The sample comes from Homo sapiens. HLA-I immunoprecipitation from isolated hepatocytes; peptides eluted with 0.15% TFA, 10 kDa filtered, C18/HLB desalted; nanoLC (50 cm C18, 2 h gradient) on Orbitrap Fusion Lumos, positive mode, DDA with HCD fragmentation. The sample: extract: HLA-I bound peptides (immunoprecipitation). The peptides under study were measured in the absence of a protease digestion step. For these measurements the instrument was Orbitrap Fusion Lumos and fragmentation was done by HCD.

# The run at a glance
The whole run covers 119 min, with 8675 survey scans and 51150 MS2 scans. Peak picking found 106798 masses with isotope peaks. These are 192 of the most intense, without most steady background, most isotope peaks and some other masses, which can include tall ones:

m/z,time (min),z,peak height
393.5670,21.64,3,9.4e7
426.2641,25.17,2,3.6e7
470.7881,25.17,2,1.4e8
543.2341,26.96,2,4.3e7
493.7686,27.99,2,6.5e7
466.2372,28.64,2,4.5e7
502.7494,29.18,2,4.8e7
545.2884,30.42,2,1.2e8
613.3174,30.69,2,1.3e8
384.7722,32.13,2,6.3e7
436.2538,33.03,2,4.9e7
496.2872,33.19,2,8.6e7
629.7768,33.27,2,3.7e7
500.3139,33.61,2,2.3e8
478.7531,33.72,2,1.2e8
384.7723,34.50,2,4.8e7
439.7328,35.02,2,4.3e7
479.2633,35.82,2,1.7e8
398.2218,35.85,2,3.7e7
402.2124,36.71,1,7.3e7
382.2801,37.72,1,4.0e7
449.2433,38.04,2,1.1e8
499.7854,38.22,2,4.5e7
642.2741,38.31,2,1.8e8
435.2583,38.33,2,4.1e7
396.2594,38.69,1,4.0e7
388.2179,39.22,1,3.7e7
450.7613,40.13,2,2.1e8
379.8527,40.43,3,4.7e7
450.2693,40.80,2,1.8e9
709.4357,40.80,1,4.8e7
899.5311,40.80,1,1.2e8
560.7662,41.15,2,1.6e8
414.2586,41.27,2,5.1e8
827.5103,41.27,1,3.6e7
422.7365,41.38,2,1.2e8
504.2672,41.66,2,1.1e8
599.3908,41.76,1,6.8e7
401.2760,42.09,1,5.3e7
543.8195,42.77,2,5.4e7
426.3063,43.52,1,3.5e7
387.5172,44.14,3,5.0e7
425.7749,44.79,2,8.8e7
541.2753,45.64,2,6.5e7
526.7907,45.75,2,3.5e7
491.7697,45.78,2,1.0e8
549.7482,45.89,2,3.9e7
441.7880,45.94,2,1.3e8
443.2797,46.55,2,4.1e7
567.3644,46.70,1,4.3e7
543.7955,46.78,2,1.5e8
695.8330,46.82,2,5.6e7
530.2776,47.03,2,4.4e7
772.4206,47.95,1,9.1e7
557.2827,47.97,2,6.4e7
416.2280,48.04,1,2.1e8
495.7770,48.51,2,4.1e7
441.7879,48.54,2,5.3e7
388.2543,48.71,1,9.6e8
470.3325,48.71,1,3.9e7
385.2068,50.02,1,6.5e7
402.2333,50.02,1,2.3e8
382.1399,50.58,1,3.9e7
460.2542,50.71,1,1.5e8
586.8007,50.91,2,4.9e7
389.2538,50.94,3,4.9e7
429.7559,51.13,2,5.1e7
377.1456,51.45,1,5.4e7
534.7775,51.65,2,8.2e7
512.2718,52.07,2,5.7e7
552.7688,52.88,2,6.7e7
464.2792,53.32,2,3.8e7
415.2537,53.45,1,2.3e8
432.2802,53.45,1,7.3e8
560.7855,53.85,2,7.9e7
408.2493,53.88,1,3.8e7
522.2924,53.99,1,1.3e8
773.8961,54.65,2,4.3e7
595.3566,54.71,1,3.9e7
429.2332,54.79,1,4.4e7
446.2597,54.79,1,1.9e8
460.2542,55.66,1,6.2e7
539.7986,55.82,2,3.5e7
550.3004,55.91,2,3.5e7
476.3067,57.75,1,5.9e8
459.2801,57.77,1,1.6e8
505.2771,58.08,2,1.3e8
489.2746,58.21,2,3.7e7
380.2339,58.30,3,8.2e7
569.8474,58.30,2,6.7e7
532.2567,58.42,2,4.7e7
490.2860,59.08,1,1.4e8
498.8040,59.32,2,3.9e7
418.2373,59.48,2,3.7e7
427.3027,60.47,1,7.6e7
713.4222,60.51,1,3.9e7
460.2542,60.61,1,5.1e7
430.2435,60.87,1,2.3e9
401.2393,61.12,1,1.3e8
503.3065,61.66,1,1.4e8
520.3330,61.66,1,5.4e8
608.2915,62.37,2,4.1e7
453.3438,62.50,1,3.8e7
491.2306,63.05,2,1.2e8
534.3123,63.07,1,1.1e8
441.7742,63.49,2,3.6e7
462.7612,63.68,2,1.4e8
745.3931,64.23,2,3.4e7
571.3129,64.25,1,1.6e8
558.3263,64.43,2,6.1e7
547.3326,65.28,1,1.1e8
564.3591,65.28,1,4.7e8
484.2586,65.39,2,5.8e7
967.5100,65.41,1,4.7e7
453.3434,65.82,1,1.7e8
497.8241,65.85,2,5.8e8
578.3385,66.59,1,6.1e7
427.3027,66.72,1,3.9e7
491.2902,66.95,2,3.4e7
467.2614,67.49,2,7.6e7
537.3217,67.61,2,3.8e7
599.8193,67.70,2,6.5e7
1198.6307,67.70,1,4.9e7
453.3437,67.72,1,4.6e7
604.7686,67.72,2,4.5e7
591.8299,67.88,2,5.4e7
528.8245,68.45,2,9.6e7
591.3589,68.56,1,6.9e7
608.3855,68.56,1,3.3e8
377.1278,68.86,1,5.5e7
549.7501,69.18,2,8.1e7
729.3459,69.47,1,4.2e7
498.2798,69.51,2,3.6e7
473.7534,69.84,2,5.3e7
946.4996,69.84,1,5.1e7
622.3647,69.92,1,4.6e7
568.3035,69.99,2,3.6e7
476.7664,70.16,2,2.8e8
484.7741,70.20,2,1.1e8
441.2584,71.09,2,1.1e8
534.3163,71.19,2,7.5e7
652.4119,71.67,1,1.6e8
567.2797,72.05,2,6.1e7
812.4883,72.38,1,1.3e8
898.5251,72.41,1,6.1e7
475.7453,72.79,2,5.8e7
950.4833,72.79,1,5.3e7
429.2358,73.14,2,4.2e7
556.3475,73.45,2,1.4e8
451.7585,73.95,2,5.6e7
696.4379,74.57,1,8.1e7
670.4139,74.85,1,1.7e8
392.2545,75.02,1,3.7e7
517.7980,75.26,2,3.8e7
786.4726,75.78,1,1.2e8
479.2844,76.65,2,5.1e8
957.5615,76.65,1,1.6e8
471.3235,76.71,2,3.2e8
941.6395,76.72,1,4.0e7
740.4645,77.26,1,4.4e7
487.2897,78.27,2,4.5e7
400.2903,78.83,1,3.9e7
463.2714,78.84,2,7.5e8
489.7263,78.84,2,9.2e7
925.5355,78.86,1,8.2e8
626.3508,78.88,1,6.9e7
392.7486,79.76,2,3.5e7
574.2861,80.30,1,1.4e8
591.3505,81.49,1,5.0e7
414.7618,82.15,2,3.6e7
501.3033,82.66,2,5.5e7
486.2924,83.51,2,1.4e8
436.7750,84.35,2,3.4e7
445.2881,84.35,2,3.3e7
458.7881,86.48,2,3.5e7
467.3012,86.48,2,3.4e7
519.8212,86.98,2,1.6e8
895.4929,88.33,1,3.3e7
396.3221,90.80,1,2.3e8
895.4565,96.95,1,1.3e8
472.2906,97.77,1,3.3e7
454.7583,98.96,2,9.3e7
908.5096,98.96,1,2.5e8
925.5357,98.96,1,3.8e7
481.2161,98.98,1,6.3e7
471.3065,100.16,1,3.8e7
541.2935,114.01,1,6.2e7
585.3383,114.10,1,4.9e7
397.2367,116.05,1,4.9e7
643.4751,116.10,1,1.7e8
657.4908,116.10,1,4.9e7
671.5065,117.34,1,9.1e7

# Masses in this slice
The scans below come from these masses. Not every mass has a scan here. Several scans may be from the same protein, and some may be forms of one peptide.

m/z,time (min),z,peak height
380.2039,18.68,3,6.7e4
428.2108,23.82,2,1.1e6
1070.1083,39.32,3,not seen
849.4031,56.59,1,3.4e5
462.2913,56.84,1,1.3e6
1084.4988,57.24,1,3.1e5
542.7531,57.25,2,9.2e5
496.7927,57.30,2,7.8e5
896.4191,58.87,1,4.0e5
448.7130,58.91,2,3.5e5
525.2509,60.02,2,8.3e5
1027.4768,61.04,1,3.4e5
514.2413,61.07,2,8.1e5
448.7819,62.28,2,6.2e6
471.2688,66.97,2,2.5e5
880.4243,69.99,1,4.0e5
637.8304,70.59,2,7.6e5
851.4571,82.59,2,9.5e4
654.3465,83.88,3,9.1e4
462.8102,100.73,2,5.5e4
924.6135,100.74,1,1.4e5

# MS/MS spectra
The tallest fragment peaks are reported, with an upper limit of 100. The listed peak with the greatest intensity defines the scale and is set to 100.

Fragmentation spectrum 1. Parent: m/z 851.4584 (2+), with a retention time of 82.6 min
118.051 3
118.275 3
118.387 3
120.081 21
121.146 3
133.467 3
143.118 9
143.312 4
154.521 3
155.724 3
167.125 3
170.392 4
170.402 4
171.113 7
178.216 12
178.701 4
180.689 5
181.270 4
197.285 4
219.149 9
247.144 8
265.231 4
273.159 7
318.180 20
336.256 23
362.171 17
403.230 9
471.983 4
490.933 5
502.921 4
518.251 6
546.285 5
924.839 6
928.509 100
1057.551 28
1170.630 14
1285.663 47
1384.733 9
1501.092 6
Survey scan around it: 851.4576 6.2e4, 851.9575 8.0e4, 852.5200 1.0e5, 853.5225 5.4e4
Proposed peptides:
  AVFVDLEPTVIDEVR (0.99)
Fragment ions:
y8	928.509
y11	1285.663
y9	1057.551
Imm-F	120.081
b3	318.180
int. FVD	362.171
y10	1170.630
a2	143.118
y12	1384.733
int. VF-CO	219.149
y3	403.230
int. VF	247.144
b2	171.113
y4	518.251

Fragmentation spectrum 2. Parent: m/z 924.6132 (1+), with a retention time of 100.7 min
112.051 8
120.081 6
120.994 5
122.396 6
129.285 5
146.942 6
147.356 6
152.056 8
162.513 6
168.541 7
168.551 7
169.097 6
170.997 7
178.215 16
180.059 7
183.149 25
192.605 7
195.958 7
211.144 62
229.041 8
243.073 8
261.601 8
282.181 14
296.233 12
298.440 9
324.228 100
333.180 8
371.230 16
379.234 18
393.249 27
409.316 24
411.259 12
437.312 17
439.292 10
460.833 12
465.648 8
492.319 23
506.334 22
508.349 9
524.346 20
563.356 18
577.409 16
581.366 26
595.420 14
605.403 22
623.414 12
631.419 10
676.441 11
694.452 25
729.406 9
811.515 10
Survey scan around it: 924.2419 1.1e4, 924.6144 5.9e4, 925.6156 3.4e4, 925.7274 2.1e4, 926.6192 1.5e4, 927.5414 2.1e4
Proposed peptides:
  LPLISVALV (0.98)
Fragment ions:
b3	324.228
b2	211.144
int. PLISVA	581.366
b7	694.452
a2	183.149
a4	409.316
b6-H2O	605.403
b5-H2O	506.334
b5	524.346
b4	437.312
int. ISVA	371.230
a6	595.420
a3	296.233
int. PLIS	411.259
b6	623.414
b7-H2O	676.441
y8	811.515

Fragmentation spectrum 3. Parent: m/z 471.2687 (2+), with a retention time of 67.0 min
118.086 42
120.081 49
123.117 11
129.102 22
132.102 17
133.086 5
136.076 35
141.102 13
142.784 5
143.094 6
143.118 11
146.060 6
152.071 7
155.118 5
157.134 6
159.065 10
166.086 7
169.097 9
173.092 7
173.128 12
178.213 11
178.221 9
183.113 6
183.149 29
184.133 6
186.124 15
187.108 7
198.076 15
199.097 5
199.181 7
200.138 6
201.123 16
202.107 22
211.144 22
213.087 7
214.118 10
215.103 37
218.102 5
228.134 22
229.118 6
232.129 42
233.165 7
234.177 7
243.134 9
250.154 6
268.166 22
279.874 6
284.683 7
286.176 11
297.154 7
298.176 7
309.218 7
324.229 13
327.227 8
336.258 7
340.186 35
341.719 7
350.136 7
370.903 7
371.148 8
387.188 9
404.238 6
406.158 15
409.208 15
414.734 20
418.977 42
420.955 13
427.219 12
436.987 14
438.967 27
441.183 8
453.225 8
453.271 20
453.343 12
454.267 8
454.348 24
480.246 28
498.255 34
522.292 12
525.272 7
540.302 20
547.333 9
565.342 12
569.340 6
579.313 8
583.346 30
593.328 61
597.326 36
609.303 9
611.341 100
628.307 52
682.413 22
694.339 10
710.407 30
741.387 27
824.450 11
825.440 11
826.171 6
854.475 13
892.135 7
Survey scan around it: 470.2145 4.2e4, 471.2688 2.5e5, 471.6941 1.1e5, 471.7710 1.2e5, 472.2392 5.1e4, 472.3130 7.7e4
Proposed peptides:
  LPIESAVNV (0.98)
Fragment ions:
b6	611.341
b6-H2O	593.328
y2	232.129
y1	118.086
y2-NH3	215.103
int. PIESAV	597.326
int. PIE	340.186
int. PIESA	498.255
b7	710.407
a6	583.346
a2	183.149
a7	682.413
b2	211.144
b4	453.271
b5	540.302
b3	324.229
b5-H2O	522.292
int. PIES	427.219
b8	824.450
y2-H2O	214.118
int. ESAV	387.188

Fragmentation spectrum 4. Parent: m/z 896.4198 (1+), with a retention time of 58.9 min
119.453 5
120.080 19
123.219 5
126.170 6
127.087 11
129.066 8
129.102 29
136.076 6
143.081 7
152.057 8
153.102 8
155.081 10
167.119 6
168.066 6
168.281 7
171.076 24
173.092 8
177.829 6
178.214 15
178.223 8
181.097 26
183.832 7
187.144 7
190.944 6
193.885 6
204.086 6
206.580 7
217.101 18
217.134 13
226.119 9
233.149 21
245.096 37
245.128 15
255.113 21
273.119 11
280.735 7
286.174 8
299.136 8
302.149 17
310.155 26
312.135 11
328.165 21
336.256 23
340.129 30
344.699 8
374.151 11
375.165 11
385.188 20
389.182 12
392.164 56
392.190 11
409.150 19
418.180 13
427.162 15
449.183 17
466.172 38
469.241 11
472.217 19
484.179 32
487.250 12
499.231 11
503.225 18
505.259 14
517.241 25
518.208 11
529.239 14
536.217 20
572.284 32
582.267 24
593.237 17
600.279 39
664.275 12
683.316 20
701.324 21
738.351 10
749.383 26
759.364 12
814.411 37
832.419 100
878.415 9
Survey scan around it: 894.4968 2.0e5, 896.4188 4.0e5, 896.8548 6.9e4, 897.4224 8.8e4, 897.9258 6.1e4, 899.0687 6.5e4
Proposed peptides:
  M[Oxidation]PFGSGATI (0.99)
Fragment ions:
precursor-CH4SO	832.419
b3	392.164
b7-CH4SO	600.279
b2	245.096
y8	749.383
b2-CH4SO	181.097
int. PFGSGA	517.241
b3-CH4SO	328.165
b8-CH4SO	701.324
y2	233.149
b4-CH4SO	385.188
b5	536.217
Imm-F	120.080
b5-CH4SO	472.217
a2	217.101
int. PFG	302.149
b4	449.183
b6	593.237
y6	505.259
b6-CH4SO	529.239
b7	664.275
y6-H2O	487.250
int. PFGS	389.182
int. GSGA	273.119
b5-H2O	518.208
precursor-H2O	878.415
y3-H2O	286.174

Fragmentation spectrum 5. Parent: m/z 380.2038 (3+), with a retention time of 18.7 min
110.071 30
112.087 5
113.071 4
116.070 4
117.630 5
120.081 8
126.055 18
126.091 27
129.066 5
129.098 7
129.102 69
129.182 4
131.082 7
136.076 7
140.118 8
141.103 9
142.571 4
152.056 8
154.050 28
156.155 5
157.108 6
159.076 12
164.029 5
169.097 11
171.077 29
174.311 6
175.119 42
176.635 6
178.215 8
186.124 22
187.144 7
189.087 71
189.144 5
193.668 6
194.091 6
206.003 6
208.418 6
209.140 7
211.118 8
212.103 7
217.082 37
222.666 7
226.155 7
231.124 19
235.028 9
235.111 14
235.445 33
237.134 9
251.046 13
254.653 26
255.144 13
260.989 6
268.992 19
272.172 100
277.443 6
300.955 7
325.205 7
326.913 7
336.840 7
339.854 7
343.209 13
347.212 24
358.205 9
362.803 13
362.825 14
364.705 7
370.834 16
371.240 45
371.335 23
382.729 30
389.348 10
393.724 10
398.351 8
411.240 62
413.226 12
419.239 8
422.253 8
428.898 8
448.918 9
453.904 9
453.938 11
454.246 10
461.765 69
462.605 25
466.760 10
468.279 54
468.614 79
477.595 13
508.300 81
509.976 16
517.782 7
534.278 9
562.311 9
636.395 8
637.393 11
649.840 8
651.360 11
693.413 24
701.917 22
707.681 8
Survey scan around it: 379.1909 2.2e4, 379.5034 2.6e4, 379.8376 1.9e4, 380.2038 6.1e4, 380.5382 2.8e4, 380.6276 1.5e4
Proposed peptides:
  SETGAGKHVPR (0.99)
Fragment ions:
y2	272.172
y4	508.300
a2	189.087
y9++	461.765
y8++	411.240
y3	371.240
y1	175.119
b2	217.082
y7++	382.729
Imm-H	110.071
y4++	254.653
y6	693.413
y6++	347.212
y3++	186.124
y2-NH3	255.144
int. TG	159.076
int. HV	237.134
int. GKHV	422.253
y5	636.395
int. TG-CO	131.082
int. HV-CO	209.140
y1-H2O	157.108
int. GA	129.066
Imm-R-NH3	112.087

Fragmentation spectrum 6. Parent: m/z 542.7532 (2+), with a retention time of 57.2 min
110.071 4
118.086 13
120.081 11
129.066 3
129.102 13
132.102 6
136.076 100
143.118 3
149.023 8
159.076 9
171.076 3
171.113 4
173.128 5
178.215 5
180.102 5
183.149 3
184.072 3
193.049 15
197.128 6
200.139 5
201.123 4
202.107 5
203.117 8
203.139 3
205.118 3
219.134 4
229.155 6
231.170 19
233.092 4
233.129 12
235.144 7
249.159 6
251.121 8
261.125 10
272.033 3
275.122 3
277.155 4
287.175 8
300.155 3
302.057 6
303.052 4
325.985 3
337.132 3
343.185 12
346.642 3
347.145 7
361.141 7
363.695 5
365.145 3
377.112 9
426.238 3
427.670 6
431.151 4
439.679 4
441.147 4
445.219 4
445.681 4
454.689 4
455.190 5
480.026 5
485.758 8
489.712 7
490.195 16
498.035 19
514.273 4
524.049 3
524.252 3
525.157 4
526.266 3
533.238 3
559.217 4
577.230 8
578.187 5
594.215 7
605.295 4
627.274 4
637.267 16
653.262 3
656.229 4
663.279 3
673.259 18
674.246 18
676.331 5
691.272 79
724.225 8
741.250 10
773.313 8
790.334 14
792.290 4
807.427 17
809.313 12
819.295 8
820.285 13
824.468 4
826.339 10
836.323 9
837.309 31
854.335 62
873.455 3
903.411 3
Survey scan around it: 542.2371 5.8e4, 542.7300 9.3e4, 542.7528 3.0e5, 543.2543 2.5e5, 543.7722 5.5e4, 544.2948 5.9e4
Proposed peptides:
  IM[Oxidation]NDSNYIV (0.99)
Fragment ions:
Imm-Y	136.076
b6	691.272
b7	854.335
b7-NH3	837.309
y2	231.170
b6-NH3	674.246
b6-H2O	673.259
b4	490.195
b7-CH4SO	790.334
y1	118.086
a2	233.129
a7	826.339
b2	261.125
b7-H2O	836.323
int. M[Oxidation]ND	377.112
b5	577.230
int. YI-CO	249.159
b2-CH4SO	197.128
b6-CH4SO	627.274
int. YI	277.155
b5-H2O	559.217
int. NDSN	431.151
a6	663.279
int. SNY	365.145

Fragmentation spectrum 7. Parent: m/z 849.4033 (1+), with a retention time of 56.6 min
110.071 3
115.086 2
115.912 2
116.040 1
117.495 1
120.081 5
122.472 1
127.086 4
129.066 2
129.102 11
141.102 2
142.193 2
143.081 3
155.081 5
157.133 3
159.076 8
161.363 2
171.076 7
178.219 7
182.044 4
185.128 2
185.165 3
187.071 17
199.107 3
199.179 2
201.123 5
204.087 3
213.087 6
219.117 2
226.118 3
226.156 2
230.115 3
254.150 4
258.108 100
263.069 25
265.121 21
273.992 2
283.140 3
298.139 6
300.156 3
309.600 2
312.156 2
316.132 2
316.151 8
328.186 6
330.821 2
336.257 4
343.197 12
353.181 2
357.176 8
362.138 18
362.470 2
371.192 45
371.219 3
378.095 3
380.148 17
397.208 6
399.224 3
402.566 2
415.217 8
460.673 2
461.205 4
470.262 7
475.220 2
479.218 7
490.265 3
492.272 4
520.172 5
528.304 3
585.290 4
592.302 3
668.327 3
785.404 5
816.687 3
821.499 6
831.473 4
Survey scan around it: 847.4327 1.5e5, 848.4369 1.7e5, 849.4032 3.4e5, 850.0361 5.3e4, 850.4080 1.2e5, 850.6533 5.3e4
Proposed peptides:
  DAAIVDM[Oxidation]V (0.99)
Fragment ions:
b3	258.108
b4	371.192
int. DM[Oxidation]	263.069
y2	265.121
y3-H2O	362.138
b2	187.071
y3	380.148
a4	343.197
a2	159.076
y3-CH4SO	316.151
y4-CH4SO	415.217
y4	479.218
b5	470.262
int. IVD	328.186
y2-CH4SO	201.123
precursor-CH4SO	785.404
y4-H2O	461.205
b6	585.290
int. AA	143.081
int. AI-CO	157.133
y5-CH4SO	528.304
b7-CH4SO	668.327
int. AIVD	399.224
a3	230.115
y5	592.302
int. IVDM[Oxidation]	475.220
int. AI	185.128
b4-H2O	353.181
int. AA-CO	115.086

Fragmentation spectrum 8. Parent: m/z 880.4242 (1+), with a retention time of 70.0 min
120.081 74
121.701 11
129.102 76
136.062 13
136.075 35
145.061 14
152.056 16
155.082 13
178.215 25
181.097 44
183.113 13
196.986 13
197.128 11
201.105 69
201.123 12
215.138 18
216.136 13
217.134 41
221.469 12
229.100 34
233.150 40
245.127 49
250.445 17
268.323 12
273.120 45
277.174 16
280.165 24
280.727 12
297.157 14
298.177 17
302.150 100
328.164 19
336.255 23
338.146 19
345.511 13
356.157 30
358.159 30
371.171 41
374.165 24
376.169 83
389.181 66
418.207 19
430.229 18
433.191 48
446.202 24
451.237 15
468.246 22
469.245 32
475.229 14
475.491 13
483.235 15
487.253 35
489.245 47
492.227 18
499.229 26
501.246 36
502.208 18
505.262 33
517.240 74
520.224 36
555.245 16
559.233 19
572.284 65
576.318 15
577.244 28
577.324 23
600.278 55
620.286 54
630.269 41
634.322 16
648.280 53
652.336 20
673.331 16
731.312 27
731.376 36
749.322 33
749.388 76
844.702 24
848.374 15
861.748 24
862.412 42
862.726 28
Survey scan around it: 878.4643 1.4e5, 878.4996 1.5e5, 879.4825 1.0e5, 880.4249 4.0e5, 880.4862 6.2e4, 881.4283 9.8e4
Against scan 4, this peptide measures about 16.00 Da lighter. The peaks in common include scan 4's y2, y6 and y8. Shifted by that mass: that scan's b2 to 229.100, b3 to 376.169, b4 to 433.191, b5 to 520.224, b6 to 577.244.
Proposed peptides:
  MPFGSGATI (0.99)
Fragment ions:
int. PFG	302.150
b3	376.169
y8	749.388
Imm-F	120.081
int. PFGSGA	517.240
a2	201.105
int. PFGS	389.181
a7	620.286
b7	648.280
b4	433.191
int. GSGA	273.120
precursor-H2O	862.412
b7-H2O	630.269
y2	233.150
y8-H2O	731.376
b5	520.224
y6-H2O	487.253
b2	229.100
b8	749.322
y6	505.262
b6	577.244
b8-H2O	731.312
int. PFGSG	446.202
y7	652.336
b6-H2O	559.233
b5-H2O	502.208
a5	492.227
y2-H2O	215.138
y5-H2O	430.229
y7-H2O	634.322

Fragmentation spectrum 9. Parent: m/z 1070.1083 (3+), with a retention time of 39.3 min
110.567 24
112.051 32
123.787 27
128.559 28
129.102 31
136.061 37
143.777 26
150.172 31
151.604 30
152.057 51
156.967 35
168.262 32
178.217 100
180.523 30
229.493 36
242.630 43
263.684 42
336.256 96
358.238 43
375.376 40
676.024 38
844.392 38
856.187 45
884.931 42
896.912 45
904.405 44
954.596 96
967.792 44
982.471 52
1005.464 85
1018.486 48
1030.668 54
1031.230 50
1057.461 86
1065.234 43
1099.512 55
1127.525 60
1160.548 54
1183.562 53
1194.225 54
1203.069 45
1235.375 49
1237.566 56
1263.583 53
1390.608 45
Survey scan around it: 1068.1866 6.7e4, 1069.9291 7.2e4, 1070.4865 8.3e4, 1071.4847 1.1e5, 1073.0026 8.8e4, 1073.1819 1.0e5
Proposed peptides: no reliable match

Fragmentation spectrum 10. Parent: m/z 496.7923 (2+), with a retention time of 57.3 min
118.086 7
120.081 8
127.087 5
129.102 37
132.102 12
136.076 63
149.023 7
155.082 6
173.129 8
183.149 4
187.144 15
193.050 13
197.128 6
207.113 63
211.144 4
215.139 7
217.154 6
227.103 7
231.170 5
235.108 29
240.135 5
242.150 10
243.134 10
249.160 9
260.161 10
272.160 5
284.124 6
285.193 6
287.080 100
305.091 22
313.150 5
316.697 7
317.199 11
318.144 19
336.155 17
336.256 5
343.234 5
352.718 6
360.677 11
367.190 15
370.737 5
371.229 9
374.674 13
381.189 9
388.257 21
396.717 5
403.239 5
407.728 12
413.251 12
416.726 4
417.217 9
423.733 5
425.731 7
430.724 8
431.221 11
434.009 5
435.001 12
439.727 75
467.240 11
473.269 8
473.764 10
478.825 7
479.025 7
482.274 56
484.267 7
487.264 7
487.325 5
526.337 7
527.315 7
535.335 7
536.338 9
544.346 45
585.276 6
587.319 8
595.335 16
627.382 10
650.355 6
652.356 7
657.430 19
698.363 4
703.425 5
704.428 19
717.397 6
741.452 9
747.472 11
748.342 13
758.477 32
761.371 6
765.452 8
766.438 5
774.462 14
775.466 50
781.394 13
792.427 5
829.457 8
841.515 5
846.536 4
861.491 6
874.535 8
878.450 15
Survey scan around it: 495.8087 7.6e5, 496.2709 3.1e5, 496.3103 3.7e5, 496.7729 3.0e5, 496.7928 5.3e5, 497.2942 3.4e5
Proposed peptides:
  AYTLGVKQL (0.99)
Fragment ions:
a2	207.113
Imm-Y	136.076
y5	544.346
y7	758.477
b2	235.108
y3	388.257
y6	657.430
b3-H2O	318.144
b3	336.155
y1	132.102
int. GVKQ	413.251
y2-NH3	243.134
y2-H2O	242.150
y2	260.161
y3-NH3	371.229
y7-NH3	741.452
b6-H2O	587.319
y5-NH3	527.315
b8	861.491
int. GVK	285.193
int. TLG	272.160
y7-H2O++	370.737
y4	487.325

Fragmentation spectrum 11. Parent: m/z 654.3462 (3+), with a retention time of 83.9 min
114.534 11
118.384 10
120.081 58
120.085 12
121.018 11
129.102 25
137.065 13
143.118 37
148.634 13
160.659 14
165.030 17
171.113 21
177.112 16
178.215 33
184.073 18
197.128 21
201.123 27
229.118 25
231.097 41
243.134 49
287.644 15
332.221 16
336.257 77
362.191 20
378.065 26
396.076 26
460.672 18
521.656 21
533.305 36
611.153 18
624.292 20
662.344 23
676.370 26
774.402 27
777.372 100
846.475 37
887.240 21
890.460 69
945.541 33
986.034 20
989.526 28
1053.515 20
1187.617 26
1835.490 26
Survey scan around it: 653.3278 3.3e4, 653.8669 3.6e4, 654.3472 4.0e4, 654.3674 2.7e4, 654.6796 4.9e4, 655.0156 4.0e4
Compared with scan 1, this peptide measures about 259.11 Da heavier. The peaks in common include that scan's b2. Shifted by that mass: that scan's y3 to 662.344 (y6 here), y4 to 777.372 (y7 here), y8 to 1187.617 (y11 here).
Proposed peptides:
  AVFVDLEPTVIDEVRTGT (0.90)
Fragment ions:
y7	777.372
y8	890.460
Imm-F	120.081
a2	143.118
y5	533.305
y9	989.526
b7	774.402
y11	1187.617
y6	662.344
b2	171.113

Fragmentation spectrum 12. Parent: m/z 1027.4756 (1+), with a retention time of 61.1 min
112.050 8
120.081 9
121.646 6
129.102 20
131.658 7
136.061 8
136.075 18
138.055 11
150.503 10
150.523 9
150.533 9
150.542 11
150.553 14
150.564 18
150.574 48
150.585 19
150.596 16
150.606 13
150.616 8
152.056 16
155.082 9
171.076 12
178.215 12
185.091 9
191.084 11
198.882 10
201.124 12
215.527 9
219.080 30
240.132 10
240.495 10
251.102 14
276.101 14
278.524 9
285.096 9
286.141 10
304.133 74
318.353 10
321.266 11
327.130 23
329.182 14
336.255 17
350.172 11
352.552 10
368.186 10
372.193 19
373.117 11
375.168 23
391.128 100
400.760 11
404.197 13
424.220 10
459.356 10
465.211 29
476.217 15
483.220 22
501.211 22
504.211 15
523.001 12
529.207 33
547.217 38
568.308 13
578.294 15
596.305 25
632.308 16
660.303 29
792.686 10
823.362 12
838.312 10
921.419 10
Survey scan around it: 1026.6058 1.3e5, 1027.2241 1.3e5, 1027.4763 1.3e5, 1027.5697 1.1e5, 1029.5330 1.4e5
Proposed peptides:
  GVM[Oxidation]AGDIYSV (0.99)
Fragment ions:
int. M[Oxidation]AGD	391.128
b3	304.133
b6	547.217
b6-H2O	529.207
b7	660.303
b7-CH4SO	596.305
b4	375.168
b6-CH4SO	483.220
a2	129.102
Imm-Y	136.075
a7	632.308
int. M[Oxidation]AG	276.101
b8	823.362
y3-H2O	350.172
y3	368.186
b3-CH4SO	240.132
int. GDI	286.141

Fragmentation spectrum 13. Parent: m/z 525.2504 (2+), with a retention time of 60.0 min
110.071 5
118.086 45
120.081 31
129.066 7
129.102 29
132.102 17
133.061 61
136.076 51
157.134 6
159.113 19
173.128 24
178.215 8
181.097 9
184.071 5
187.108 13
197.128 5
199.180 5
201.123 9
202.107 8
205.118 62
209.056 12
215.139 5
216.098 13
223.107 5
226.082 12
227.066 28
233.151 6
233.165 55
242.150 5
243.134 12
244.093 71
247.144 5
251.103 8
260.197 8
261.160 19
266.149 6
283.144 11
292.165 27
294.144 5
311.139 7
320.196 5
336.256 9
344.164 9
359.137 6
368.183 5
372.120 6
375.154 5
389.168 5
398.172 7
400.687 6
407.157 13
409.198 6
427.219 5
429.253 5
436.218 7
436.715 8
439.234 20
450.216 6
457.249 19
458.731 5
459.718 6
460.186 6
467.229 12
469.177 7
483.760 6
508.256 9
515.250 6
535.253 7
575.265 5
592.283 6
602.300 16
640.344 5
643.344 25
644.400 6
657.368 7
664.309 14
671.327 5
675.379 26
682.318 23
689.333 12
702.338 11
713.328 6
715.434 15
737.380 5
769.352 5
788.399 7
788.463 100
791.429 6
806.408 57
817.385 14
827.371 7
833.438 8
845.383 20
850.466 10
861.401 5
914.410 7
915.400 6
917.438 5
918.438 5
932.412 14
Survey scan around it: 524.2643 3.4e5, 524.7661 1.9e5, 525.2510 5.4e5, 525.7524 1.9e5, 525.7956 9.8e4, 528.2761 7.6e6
Proposed peptides:
  DQYKFYSV (0.99)
Fragment ions:
b2	244.093
y2	205.118
y6	806.408
Imm-Y	136.076
y1	118.086
Imm-F	120.081
b2-NH3	227.066
y5	643.344
b5	682.318
int. YKF	439.234
b6	845.383
int. YKFY	602.300
a6	817.385
b5-H2O	664.309
b7	932.412
y2-H2O	187.108
b3	407.157
a2	216.098
b2-H2O	226.082
int. FYS	398.172
y6-H2O	788.399
b7-H2O	914.410
b4	535.253
b6-H2O	827.371
y4	515.250
y7-NH3 13C	918.438
y7-H2O++	458.731
y7-NH3	917.438
y3	368.183

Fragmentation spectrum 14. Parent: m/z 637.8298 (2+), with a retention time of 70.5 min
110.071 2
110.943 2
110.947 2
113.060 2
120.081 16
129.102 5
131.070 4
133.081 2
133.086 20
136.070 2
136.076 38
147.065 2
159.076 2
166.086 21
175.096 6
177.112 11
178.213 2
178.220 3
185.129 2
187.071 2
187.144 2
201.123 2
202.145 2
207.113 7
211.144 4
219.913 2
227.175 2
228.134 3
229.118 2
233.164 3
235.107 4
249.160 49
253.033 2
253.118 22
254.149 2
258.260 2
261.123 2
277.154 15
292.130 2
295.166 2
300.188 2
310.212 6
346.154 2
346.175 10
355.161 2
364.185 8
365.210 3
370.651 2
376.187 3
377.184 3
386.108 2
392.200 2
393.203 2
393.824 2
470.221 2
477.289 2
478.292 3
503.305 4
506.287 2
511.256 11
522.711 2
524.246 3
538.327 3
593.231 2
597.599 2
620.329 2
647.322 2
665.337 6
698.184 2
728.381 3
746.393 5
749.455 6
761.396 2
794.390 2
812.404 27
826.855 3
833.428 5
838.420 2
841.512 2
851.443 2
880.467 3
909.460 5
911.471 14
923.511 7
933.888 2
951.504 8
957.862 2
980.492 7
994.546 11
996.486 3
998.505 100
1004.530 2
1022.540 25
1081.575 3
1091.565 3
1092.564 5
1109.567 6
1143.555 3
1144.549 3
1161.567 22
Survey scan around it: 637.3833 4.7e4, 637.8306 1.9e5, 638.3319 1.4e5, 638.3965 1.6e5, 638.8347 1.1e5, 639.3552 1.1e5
Proposed peptides:
  IYSVFRNAASF (0.99)
Fragment ions:
y9	998.505
a2	249.160
Imm-Y	136.076
y7	812.404
b9	1022.540
y2	253.118
y10	1161.567
y1	166.086
Imm-F	120.081
b2	277.154
y8	911.471
a9	994.546
b3-H2O	346.175
b8	951.504
b3	364.185
y9-H2O	980.492
a8	923.511
y6	665.337
b10	1109.567
y2-H2O	235.107
b7	880.467
y10-NH3	1144.549
y4-H2O	377.184
b10-H2O	1091.565
a10	1081.575
y10-H2O	1143.555
y6-H2O	647.322
y7-H2O	794.390
b9-H2O	1004.530
int. AS	159.076

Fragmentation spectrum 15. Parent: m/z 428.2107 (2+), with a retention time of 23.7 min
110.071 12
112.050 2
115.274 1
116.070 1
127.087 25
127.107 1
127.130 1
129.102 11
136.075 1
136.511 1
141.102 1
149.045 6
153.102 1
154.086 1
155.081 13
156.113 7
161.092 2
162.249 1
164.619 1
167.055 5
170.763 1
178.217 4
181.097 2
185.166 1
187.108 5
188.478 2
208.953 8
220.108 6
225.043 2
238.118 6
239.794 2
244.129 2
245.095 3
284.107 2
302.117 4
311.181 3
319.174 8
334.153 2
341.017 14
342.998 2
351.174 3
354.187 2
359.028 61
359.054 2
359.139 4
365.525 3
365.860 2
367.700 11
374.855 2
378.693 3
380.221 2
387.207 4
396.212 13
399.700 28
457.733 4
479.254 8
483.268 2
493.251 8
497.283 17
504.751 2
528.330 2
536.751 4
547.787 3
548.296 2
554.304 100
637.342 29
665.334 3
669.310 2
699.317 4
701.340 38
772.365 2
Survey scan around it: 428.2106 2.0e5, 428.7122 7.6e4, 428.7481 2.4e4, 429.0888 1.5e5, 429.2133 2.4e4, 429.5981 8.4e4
Proposed peptides:
  GPM[Oxidation]GPRGAP (0.99)
Fragment ions:
y6	554.304
y7	701.340
y7-CH4SO	637.342
y8++	399.700
a2	127.087
y5	497.283
b2	155.081
precursor-CH4SO++	396.212
y8-CH4SO++	367.700
y7-CH4SO++	319.174
b3-CH4SO	238.118
y2	187.108
b4	359.139
b3	302.117
int. GPR	311.181
y7++	351.174
int. PM[Oxidation]	245.095
y3	244.129
b6-CH4SO	548.296
b7	669.310
b3-H2O	284.107
y1	116.070

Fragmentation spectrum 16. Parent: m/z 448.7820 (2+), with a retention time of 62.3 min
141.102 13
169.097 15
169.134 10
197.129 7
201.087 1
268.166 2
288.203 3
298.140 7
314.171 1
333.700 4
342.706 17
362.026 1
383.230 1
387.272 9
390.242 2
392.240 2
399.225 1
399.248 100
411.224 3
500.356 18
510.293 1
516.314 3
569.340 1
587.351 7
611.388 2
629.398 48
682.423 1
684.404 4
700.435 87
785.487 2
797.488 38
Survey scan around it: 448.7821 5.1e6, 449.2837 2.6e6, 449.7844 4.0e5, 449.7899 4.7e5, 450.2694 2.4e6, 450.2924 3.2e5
Proposed peptides:
  VPAELVRI (0.99)
Fragment ions:
y7++	399.248
y6	700.435
y5	629.398
y7	797.488
y4	500.356
int. PA	169.097
int. PA-CO	141.102
a2	169.134
y3	387.272
b2	197.129
int. PAE	298.140
int. PAEL	411.224
y2	288.203
y7-H2O++	390.242
y5-H2O	611.388
b3	268.166
int. AEL	314.171
b7++	383.230
int. AE	201.087
b5	510.293
y6-H2O	682.423

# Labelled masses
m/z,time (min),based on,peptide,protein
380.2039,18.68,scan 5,SETGAGKHVPR,TUBA1A (or a close relative)
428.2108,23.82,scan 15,GPM[Oxidation]GPRGAP,COL3A1
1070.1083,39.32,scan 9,unlabelled,-
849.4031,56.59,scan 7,DAAIVDM[Oxidation]V,EEF1A1 (or a close relative)
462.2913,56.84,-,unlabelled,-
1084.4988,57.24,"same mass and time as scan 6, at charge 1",IM[Oxidation]NDSNYIV,CSF1R
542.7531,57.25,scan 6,IM[Oxidation]NDSNYIV,CSF1R
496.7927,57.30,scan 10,AYTLGVKQL,EEF1A1 (or a close relative)
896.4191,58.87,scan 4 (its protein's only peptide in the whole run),M[Oxidation]PFGSGATI,CYP7A1 (rests on one peptide)
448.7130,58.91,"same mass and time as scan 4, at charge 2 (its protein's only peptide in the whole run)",M[Oxidation]PFGSGATI,CYP7A1 (rests on one peptide)
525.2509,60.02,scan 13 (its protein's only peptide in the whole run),DQYKFYSV,NDUFA4 (rests on one peptide)
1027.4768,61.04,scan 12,GVM[Oxidation]AGDIYSV,PLIN2
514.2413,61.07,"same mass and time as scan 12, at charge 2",GVM[Oxidation]AGDIYSV,PLIN2
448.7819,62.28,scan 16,VPAELVRI,CSF1R
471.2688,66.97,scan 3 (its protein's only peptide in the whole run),LPIESAVNV,TBC1D8B (rests on one peptide)
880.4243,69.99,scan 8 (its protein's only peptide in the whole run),MPFGSGATI,CYP7A1 (rests on one peptide)
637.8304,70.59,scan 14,IYSVFRNAASF,PLIN2
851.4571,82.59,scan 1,AVFVDLEPTVIDEVR,TUBA1A (or a close relative)
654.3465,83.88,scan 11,AVFVDLEPTVIDEVRTGT,TUBA1A (or a close relative)
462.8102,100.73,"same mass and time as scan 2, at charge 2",LPLISVALV,ECHDC1
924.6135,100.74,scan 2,LPLISVALV,ECHDC1

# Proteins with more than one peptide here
- Scans 1, 5 and 11: 3 peptides of Tubulin alpha-1A chain (TUBA1A, Q71U36). These scans cover residues 54-82 of its 451 residues. Each could also come from a close relative.
- Scans 6 and 16: 2 peptides of Macrophage colony-stimulating factor 1 receptor (CSF1R, P07333). These scans cover residues 208-215 and 803-811 of its 972 residues.
- Scans 7 and 10: 2 peptides of Elongation factor 1-alpha 1 (EEF1A1, P68104). These scans cover residues 140-148 and 398-405 of its 462 residues. Each could also come from a close relative.
- Scans 12 and 14: 2 peptides of Perilipin-2 (PLIN2, Q99541). These scans cover residues 347-363 of its 437 residues.